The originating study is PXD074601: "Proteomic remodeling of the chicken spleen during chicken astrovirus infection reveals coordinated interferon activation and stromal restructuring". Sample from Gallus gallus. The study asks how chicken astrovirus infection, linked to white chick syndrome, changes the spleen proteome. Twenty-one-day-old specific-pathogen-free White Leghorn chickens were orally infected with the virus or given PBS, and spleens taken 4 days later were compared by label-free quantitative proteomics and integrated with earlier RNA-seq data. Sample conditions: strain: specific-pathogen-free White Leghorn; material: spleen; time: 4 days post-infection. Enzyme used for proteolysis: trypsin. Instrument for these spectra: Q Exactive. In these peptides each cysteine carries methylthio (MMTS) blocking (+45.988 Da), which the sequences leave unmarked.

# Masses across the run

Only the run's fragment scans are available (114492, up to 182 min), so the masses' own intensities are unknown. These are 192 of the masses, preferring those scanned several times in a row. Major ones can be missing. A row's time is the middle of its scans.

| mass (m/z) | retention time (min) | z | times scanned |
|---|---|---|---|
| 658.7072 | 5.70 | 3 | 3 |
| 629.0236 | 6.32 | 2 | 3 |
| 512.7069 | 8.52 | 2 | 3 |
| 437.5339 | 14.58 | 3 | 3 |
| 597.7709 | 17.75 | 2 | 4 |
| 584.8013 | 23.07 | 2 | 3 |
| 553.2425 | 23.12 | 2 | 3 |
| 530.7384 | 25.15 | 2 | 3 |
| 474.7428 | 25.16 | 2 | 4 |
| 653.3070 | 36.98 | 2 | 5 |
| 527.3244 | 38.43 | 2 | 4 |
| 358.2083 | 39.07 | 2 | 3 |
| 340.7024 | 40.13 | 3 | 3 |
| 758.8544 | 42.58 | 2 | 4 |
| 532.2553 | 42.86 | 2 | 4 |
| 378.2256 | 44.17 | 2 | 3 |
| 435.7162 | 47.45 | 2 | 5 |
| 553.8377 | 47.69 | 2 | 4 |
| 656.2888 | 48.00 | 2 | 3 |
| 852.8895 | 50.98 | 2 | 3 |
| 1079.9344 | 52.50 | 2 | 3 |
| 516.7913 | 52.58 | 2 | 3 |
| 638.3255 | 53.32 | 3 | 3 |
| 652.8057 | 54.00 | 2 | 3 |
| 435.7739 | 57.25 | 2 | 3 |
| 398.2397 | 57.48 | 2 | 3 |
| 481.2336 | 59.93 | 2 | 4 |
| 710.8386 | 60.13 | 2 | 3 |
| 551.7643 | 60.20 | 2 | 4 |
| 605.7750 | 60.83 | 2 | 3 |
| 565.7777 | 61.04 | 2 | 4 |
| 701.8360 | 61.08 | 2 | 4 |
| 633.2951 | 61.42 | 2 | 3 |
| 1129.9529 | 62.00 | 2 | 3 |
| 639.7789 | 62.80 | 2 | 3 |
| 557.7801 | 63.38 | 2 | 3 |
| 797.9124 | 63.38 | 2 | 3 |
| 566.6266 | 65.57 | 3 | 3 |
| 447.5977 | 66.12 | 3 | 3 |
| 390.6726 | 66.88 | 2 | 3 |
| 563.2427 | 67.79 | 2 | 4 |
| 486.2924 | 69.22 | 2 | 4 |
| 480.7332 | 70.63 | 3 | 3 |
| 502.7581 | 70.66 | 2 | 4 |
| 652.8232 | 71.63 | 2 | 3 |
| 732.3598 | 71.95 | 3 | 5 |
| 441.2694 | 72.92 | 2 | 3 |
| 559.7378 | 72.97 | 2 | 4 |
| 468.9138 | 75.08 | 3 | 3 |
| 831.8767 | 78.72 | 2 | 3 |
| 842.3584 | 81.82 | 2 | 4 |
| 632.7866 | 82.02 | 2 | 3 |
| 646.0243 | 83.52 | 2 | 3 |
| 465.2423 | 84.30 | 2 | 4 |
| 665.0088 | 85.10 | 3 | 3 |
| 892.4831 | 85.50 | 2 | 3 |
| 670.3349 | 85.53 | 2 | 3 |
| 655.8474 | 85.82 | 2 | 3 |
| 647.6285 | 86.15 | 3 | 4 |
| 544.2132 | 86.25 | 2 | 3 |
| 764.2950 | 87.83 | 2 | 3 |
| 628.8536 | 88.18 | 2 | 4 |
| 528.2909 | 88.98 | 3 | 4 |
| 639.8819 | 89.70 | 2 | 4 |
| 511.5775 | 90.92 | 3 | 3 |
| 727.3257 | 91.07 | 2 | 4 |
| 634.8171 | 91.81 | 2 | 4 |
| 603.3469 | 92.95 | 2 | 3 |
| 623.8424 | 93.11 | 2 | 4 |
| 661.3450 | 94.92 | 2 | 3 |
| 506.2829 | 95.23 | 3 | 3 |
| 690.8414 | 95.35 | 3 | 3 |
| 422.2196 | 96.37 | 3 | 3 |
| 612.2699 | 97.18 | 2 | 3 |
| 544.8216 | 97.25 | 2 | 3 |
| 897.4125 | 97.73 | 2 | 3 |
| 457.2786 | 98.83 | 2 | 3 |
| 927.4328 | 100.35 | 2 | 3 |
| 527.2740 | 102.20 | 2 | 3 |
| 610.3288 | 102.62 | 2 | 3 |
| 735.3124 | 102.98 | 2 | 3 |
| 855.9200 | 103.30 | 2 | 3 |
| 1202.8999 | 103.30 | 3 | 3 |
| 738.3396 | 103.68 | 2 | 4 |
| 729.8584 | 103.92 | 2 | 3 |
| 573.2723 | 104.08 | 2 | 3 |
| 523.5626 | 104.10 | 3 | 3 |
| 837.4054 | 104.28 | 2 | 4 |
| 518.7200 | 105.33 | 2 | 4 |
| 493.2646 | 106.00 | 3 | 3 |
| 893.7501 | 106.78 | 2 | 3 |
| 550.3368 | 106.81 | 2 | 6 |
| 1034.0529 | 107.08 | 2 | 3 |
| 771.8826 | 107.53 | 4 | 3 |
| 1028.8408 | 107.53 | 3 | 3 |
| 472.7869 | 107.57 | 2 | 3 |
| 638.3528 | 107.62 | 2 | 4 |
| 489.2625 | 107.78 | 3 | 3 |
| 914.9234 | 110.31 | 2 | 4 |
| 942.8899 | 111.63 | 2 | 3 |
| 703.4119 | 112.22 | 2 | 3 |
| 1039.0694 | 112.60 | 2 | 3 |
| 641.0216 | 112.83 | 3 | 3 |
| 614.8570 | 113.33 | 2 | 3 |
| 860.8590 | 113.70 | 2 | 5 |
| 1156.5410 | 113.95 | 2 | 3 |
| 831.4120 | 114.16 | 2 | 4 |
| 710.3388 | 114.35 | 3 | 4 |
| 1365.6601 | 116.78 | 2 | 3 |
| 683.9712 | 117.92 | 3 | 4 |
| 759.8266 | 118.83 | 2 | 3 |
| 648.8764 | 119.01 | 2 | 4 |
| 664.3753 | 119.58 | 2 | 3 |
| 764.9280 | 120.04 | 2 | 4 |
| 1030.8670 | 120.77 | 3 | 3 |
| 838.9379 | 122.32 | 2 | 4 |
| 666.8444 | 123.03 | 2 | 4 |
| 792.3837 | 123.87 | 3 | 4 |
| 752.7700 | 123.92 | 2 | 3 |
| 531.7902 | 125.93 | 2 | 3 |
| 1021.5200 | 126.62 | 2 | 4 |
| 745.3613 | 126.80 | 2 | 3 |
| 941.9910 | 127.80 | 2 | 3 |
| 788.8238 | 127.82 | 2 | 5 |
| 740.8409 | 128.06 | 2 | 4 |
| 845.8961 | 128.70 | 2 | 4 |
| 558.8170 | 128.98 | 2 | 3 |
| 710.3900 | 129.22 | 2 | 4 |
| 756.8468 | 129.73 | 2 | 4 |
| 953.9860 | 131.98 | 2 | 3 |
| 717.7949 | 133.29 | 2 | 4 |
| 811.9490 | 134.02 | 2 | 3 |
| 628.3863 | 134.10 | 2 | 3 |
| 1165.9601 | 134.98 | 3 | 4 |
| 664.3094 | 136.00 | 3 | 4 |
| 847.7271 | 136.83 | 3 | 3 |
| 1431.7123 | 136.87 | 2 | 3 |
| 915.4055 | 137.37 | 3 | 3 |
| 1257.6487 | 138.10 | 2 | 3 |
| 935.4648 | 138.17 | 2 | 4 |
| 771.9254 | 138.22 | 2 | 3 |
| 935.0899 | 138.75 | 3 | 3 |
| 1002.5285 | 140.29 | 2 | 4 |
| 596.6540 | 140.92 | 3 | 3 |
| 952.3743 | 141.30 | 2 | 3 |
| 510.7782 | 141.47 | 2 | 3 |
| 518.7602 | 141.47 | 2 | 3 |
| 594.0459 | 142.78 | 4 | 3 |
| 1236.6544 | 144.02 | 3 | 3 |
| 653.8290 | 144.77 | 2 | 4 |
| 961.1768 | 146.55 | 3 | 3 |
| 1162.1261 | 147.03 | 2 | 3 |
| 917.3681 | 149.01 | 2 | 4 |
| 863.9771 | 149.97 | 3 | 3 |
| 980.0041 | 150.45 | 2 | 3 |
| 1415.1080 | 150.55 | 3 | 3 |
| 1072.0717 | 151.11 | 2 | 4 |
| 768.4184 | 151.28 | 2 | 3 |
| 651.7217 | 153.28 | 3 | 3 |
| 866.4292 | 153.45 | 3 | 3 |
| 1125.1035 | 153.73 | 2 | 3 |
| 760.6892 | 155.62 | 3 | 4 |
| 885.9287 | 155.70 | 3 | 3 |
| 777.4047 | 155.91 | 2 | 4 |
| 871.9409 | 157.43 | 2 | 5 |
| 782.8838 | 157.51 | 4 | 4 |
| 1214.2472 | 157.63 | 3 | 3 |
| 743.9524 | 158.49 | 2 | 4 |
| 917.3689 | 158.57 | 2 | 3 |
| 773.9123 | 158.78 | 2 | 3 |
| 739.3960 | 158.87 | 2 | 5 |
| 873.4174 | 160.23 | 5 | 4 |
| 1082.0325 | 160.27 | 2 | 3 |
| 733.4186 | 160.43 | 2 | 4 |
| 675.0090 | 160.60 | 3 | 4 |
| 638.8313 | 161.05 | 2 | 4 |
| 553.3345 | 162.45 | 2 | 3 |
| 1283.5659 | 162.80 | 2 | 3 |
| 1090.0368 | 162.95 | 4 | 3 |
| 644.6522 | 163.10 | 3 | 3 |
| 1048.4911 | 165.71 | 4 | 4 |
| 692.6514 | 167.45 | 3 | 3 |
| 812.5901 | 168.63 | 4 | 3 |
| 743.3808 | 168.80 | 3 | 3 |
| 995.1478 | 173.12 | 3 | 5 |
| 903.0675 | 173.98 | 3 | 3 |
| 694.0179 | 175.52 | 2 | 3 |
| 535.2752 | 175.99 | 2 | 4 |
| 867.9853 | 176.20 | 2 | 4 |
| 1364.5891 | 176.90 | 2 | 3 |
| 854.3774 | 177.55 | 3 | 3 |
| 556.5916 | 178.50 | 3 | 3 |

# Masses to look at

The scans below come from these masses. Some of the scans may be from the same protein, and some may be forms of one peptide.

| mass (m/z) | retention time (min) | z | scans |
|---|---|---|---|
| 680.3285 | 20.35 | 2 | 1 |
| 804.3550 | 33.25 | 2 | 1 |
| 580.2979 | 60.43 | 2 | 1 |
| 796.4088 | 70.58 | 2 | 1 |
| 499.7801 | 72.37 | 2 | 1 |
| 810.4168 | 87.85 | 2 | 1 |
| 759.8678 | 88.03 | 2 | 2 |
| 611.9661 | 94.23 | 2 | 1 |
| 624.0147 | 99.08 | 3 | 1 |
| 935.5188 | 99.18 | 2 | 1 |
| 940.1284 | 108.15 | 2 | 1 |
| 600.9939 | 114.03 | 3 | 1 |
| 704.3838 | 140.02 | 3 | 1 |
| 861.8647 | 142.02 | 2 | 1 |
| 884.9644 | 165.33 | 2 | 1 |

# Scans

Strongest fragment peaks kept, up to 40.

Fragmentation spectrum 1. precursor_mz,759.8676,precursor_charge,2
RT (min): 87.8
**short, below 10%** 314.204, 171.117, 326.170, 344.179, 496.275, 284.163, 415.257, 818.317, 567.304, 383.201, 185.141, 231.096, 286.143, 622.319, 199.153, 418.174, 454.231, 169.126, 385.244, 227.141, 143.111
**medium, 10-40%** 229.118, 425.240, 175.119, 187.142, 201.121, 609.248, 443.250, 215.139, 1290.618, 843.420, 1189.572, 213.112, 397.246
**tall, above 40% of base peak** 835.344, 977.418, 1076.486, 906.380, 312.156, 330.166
Assignments: 175.12 y1 | 187.14 TI-CO internal | 201.12 a2 | 215.14 TI internal | 229.12 b2 | 231.10 ET internal | 312.16 b3-H2O | 326.17 ETI-H2O internal | 330.17 b3 | 344.18 ETI internal | 385.24 TIVA internal | 415.26 a4 | 418.17 y7^2 | 425.24 b4-H2O | 443.25 b4 | 609.25 y5 | 818.32 y7-NH3 | 835.34 y7 | 906.38 y8 | 977.42 y9 | 1076.49 y10 | 1189.57 y11 | 1290.62 y12
Ranking:
#1 VETIVAAPEGCVER - near certain, 99%
From: peptidylprolyl isomerase (FKBP11, A0A8V0ZIR3)

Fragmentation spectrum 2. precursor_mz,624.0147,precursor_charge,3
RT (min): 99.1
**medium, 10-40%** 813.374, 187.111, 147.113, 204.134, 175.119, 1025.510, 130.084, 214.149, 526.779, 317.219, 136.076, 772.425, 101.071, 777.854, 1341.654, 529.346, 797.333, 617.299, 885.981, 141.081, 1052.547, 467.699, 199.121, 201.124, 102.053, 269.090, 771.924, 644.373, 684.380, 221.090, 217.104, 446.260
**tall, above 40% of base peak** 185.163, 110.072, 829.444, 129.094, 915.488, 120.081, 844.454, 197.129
Assignments: 101.07 Q immonium | 102.05 E immonium | 130.08 y1-NH3 | 147.11 y1 | 185.16 a2 | 187.11 y2-NH3 | 204.13 y2 | 317.22 y3 | 446.26 y4 | 771.92 y14^2 | 772.43 y14^2 iso1 | 829.44 y15^2 | 885.98 y16^2
Ranking:
#1 VIDTSLSRDPLQVELGK - very likely, 90%
From: peptidylprolyl isomerase (FKBP11, A0A8V0ZIR3)

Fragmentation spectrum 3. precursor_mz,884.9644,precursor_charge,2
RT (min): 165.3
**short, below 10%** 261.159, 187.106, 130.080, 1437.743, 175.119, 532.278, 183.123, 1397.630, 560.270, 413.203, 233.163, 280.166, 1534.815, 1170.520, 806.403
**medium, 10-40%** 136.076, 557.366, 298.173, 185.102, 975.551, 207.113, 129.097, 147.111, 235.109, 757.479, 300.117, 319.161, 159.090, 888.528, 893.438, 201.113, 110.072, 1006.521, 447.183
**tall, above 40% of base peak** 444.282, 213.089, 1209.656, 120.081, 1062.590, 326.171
Assignments: 120.08 F immonium | 147.11 y1 | 207.11 a2 | 233.16 IF-CO internal | 235.11 b2 | 261.16 IF internal | 280.17 LPS-H2O internal | 298.17 LPS internal | 300.12 SPD internal | 326.17 PDI internal | 413.20 SPDI internal | 444.28 y4 | 447.18 b4 | 532.28 a5 | 557.37 y5 | 560.27 b5 | 757.48 y7 | 888.53 y8 | 975.55 y9 | 1062.59 y10 | 1209.66 y11 | 1437.74 y13 | 1534.82 y14
Ranking:
#1 FSPDIFSSMSILPSLK - near certain, 99%
From: Enhancer of mRNA-decapping protein 4 (EDC4, A0A1D5P1Q3)

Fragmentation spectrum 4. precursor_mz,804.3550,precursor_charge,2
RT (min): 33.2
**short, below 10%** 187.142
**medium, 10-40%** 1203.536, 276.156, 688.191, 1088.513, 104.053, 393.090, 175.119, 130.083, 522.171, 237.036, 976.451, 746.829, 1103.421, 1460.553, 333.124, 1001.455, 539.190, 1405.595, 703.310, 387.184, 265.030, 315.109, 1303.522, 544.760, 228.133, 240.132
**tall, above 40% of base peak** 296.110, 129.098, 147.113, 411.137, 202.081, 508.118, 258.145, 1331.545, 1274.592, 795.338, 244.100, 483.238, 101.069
Assignments: 104.05 M immonium | 130.08 y1-NH3 | 147.11 y1 | 202.08 b2 | 258.15 y2-H2O | 276.16 y2 | 315.11 b3-H2O | 333.12 b3 | 387.18 y3-H2O | 544.76 y9^2 | 703.31 y12^2 | 746.83 y13^2 | 795.34 prec-NH3^2 | 1088.51 y9 | 1103.42 b10 | 1203.54 y10 | 1274.59 y11 | 1331.55 b12 | 1405.60 y12
Ranking:
#1 NSMADSPRDEVEEK picked at isotope +1 - near certain, 99%
From: Enhancer of mRNA-decapping protein 4 (EDC4, A0A1D5P1Q3)

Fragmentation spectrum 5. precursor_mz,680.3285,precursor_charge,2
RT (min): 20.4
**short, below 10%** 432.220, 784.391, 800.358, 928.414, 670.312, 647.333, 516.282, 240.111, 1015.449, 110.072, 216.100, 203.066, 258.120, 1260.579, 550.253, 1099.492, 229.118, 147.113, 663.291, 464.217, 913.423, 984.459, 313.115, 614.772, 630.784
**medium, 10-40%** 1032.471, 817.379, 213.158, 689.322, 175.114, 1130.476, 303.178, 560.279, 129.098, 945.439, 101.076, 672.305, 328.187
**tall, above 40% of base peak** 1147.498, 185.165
Assignments: 185.17 a2 | 203.07 DS internal | 213.16 b2 | 216.10 SQ internal | 229.12 ID internal | 303.18 y2 | 328.19 b3 | 432.22 y3 | 464.22 y7-H2O^2 | 560.28 y4 | 689.32 y5 | 800.36 y6-NH3 | 817.38 y6 | 928.41 y7-NH3 | 945.44 y7 | 1015.45 y8-NH3 | 1032.47 y8 | 1130.48 y9-NH3 | 1147.50 y9 | 1260.58 y10
Ranking:
#1 VIDSQQEQEQR - near certain, 99%
From: Enhancer of mRNA-decapping protein 4 (EDC4, A0A1D5P1Q3)

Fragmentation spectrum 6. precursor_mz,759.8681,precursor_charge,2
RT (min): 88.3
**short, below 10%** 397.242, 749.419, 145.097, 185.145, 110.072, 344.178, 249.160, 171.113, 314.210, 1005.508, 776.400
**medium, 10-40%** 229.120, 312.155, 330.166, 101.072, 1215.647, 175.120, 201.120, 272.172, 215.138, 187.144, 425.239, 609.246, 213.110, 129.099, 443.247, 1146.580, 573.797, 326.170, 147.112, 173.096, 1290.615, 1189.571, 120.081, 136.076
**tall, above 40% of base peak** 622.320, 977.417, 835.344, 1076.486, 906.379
Same precursor as scan 1. The peaks in common include that scan's y1, y5, y7, y8, y9, y10, y11 and y12.
Assignments: 171.11 VA internal | 175.12 y1 | 187.14 TI-CO internal | 201.12 a2 | 215.14 TI internal | 229.12 b2 | 312.16 b3-H2O | 314.21 TIV internal | 330.17 b3 | 425.24 b4-H2O | 443.25 b4 | 609.25 y5 | 835.34 y7 | 906.38 y8 | 977.42 y9 | 1076.49 y10 | 1189.57 y11 | 1290.62 y12
Ranking:
#1 VETIVAAPEGCVER - near certain, 99%
From: peptidylprolyl isomerase (FKBP11, A0A8V0ZIR3)

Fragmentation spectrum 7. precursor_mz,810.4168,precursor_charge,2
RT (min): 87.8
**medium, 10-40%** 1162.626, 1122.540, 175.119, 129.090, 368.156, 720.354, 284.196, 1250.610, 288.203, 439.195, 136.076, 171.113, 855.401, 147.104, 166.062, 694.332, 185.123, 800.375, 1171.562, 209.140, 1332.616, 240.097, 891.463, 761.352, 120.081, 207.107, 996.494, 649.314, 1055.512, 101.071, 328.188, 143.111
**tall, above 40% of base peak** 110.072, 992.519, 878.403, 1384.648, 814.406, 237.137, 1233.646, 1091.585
Assignments: 101.07 Q immonium | 175.12 y1 | 240.10 b2-H2O | 368.16 b3-H2O | 439.20 b4-H2O | 891.46 y8 | 992.52 y9 | 1091.59 y10 | 1162.63 y11 | 1233.65 y12
Ranking:
#1 EQQAAVTSSIVQAMR picked at isotope +1 - very likely, 90%
From: Enhancer of mRNA-decapping protein 4 (EDC4, A0A1D5P1Q3)

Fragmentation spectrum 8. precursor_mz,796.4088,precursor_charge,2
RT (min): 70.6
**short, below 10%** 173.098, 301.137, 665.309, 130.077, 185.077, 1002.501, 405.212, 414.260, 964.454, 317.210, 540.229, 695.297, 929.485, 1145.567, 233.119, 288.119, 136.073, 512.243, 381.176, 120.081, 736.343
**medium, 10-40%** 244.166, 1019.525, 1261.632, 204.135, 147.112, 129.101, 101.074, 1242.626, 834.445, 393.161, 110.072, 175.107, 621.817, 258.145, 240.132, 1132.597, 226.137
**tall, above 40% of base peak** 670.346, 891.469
Assignments: 136.07 Y immonium | 834.45 y7 | 891.47 y8 | 1002.50 y9-NH3 | 1019.53 y9 | 1132.60 y10
Ranking:
#1 ATADTLQGPIQSAYR - very likely, 90%
From: Enhancer of mRNA-decapping protein 4 (EDC4, A0A1D5P1Q3)

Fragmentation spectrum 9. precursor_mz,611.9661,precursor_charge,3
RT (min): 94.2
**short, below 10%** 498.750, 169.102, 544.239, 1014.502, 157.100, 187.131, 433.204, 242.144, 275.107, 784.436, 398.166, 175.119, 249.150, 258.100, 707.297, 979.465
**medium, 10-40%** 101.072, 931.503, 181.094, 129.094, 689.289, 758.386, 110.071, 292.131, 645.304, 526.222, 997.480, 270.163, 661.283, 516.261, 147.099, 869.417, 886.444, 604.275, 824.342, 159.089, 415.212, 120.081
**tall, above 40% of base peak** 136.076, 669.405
Assignments: 101.07 a1 | 110.07 H immonium | 136.08 Y immonium | 398.17 b4-NH3 | 415.21 y3 | 498.75 y8-H2O^2 | 516.26 y4 | 526.22 b5-H2O | 544.24 b5 | 645.30 y5 | 689.29 b6-H2O | 707.30 b6 | 758.39 y6 | 869.42 y7-NH3 | 886.44 y7 | 997.48 y8-NH3 | 1014.50 y8
Ranking:
#1 QGTQEYIQQLETHMK - near certain, 99%
From: Enhancer of mRNA-decapping protein 4 (EDC4, A0A1D5P1Q3)

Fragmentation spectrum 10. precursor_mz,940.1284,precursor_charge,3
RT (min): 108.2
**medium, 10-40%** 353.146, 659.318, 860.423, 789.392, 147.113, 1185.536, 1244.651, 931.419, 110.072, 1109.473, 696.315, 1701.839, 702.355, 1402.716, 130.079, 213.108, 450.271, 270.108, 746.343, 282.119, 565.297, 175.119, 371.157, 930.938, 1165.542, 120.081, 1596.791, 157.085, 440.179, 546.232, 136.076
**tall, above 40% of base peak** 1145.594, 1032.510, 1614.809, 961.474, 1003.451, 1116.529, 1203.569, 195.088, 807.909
Assignments: 110.07 H immonium | 120.08 F immonium | 136.08 Y immonium | 147.11 y1 | 195.09 b2 | 270.11 PDG internal | 282.12 b3 | 371.16 PDGT internal | 450.27 y4 | 546.23 b5 | 565.30 y5 | 659.32 b6 | 702.36 y6 | 746.34 b7 | 789.39 y7 | 807.91 y16^2 | 860.42 y8 | 961.47 y9 | 1003.45 b10 | 1032.51 y10 | 1116.53 b11 | 1145.59 y11 | 1185.54 b12-H2O | 1203.57 b12 | 1244.65 y12 | 1402.72 y14 | 1596.79 y16-H2O | 1614.81 y16 | 1701.84 y17
Ranking:
#1 GHSTYLSEGALSPDGTVLATASHDGFVK picked at isotope +1 - near certain, 99%
From: Enhancer of mRNA-decapping protein 4 (EDC4, A0A1D5P1Q3)

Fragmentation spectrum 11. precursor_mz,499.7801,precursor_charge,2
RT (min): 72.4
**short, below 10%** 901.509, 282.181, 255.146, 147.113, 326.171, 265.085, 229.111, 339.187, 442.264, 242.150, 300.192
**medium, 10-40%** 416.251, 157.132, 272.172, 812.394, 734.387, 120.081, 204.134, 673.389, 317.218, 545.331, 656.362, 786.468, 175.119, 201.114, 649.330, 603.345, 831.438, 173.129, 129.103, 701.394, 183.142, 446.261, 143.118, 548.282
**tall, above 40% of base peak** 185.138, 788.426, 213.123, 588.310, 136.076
Relative to scan 2, this peptide measures about 871.48 Da lighter. Recurring here: scan 2's y1, y2, y3 and y4.
Assignments: 129.10 y1-H2O | 147.11 y1 | 204.13 y2 | 300.19 y3-NH3 | 317.22 y3 | 326.17 b3 | 442.26 y8^2 | 446.26 y4 | 545.33 y5 | 656.36 y6-NH3 | 673.39 y6 | 786.47 y7
Ranking:
#1 DPLQVELGK - near certain, 99%
From: peptidylprolyl isomerase (FKBP11, A0A8V0ZIR3)

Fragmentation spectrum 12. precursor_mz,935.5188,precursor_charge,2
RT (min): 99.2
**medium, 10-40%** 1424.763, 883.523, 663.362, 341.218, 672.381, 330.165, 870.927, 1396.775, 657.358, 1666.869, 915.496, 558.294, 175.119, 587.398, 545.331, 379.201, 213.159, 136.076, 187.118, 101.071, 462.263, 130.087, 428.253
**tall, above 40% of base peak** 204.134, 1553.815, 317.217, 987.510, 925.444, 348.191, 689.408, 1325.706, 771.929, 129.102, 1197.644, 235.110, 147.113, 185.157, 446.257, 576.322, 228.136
The same neutral mass as scan 2, at another charge and at about the same time. Shared peaks include scan 2's y1, y2, y3, y4 and y14^2.
Assignments: 101.07 Q immonium | 129.10 y1-H2O | 130.09 y1-NH3 | 147.11 y1 | 204.13 y2 | 213.16 b2 | 228.14 QV internal | 317.22 y3 | 330.17 IDT internal | 341.22 LQV internal | 428.25 y4-H2O | 446.26 y4 | 545.33 y5 | 663.36 b12^2 | 771.93 y14^2 | 883.52 y8 | 987.51 b9 | 1197.64 b11 | 1325.71 b12 | 1396.78 a13 | 1424.76 b13 | 1553.82 b14
Ranking:
#1 VIDTSLSRDPLQVELGK - near certain, 99%
From: peptidylprolyl isomerase (FKBP11, A0A8V0ZIR3)

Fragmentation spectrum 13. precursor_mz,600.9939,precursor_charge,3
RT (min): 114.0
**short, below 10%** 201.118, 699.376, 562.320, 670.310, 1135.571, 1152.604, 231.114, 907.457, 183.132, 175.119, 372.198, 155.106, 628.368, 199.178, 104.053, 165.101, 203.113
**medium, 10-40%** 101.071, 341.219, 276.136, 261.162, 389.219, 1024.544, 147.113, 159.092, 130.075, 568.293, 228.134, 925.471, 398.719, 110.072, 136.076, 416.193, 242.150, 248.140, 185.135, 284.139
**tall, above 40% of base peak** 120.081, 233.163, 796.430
Assignments: 101.07 Q immonium | 110.07 H immonium | 120.08 F immonium | 147.11 y1 | 228.13 QV internal | 233.16 a2 | 242.15 LQ internal | 248.14 FQ-CO internal | 261.16 b2 | 276.14 FQ internal | 341.22 LQV internal | 389.22 b3 | 398.72 y7^2 | 562.32 y5 | 568.29 y10-NH3^2 | 699.38 y6 | 796.43 y7 | 907.46 y8-H2O | 925.47 y8 | 1024.54 y9 | 1135.57 y10-NH3 | 1152.60 y10
Ranking:
#1 LFQFLQVEPHNTLSK - near certain, 99%
From: Enhancer of mRNA-decapping protein 4 (EDC4, A0A1D5P1Q3)

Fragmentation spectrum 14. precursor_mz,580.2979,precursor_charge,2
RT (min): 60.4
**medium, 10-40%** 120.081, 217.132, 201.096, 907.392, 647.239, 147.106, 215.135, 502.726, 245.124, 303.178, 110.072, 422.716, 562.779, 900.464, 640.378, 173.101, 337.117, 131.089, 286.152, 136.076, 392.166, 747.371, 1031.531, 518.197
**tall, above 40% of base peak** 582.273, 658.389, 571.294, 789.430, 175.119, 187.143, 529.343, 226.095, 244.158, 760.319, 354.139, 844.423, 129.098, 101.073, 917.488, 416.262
Assignments: 101.07 a1 | 175.12 y1 | 286.15 y2-NH3 | 303.18 y2 | 354.14 b3-NH3 | 416.26 y3 | 529.34 y4 | 571.29 prec-H2O^2 | 640.38 y5-H2O | 658.39 y5 | 789.43 y6 | 900.46 y7-NH3 | 917.49 y7 | 1031.53 y8
Ranking:
#1 QNQMELLQR - near certain, 99%
From: Enhancer of mRNA-decapping protein 4 (EDC4, A0A1D5P1Q3)

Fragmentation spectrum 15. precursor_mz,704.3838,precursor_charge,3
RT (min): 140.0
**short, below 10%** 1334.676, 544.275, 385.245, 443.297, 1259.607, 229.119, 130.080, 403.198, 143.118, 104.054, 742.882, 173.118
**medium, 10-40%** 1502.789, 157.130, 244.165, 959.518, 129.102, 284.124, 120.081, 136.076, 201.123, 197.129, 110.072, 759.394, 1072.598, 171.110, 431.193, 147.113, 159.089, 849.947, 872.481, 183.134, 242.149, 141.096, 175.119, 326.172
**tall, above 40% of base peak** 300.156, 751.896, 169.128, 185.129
Assignments: 120.08 F immonium | 129.10 y1-H2O | 147.11 y1 | 185.13 b2 | 197.13 PV internal | 201.12 LS internal | 229.12 DL internal | 244.17 y2 | 284.12 PAD internal | 300.16 b3 | 326.17 DLP internal | 431.19 PADF internal | 443.30 y4 | 544.28 PADFL internal | 742.88 y14-H2O^2 | 751.90 y14^2 | 759.39 y7 | 849.95 y16^2 | 872.48 y8 | 959.52 y9 | 1072.60 y10 | 1502.79 y14
Ranking:
#1 IADLPVPADFLSLSNDAKPK - near certain, 99%
From: Enhancer of mRNA-decapping protein 4 (EDC4, A0A1D5P1Q3)

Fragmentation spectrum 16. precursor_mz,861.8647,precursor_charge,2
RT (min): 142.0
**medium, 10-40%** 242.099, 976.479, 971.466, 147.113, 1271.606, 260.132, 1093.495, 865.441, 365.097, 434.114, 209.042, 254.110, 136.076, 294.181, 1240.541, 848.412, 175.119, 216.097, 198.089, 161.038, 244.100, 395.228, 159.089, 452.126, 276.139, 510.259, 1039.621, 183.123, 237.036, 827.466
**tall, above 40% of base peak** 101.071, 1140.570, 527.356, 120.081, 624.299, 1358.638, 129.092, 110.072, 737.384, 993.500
Assignments: 101.07 Q immonium | 120.08 F immonium | 147.11 y1 | 198.09 QS-H2O internal | 209.04 a2 | 216.10 QS internal | 237.04 b2 | 294.18 y2 | 365.10 b3 | 395.23 y3 | 434.11 b4-H2O | 452.13 b4 | 510.26 y4 | 624.30 y5 | 737.38 y6 | 848.41 y7-NH3 | 865.44 y7 | 976.48 y8-NH3 | 993.50 y8 | 1140.57 y9 | 1271.61 y10 | 1358.64 y11
Ranking:
#1 SCQSMFQQINDTFK - near certain, 99%
From: Enhancer of mRNA-decapping protein 4 (EDC4, A0A1D5P1Q3)

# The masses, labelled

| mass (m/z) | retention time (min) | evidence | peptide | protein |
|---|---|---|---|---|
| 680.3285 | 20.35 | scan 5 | VIDSQQEQEQR | EDC4 |
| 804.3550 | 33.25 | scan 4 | NSMADSPRDEVEEK picked at isotope +1 | EDC4 |
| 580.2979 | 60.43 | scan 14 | QNQMELLQR | EDC4 |
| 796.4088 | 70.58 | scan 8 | ATADTLQGPIQSAYR | EDC4 |
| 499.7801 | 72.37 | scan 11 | DPLQVELGK | FKBP11 |
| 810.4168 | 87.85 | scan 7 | EQQAAVTSSIVQAMR picked at isotope +1 | EDC4 |
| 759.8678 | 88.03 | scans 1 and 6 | VETIVAAPEGCVER | FKBP11 |
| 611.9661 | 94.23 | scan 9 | QGTQEYIQQLETHMK | EDC4 |
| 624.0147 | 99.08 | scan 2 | VIDTSLSRDPLQVELGK | FKBP11 |
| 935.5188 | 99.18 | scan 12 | VIDTSLSRDPLQVELGK | FKBP11 |
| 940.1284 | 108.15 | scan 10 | GHSTYLSEGALSPDGTVLATASHDGFVK picked at isotope +1 | EDC4 |
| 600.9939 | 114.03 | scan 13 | LFQFLQVEPHNTLSK | EDC4 |
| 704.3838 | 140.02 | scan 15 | IADLPVPADFLSLSNDAKPK | EDC4 |
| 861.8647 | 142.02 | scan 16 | SCQSMFQQINDTFK | EDC4 |
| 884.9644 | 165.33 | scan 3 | FSPDIFSSMSILPSLK | EDC4 |

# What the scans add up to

- Scans 1, 2, 6, 11 and 12: 3 peptides of peptidylprolyl isomerase (FKBP11, A0A8V0ZIR3). These scans cover residues 39-52 and 72-88 of its 286 residues.
- Scans 3, 4, 5, 7, 8, 9, 10, 13, 14, 15 and 16: 11 peptides of Enhancer of mRNA-decapping protein 4 (EDC4, A0A1D5P1Q3). These scans cover residues 294-321, 395-410, 574-593, 841-854, 968-976, 995-1005, 1103-1117, 1131-1159, 1235-1249 and 1371-1385 of its 1403 residues.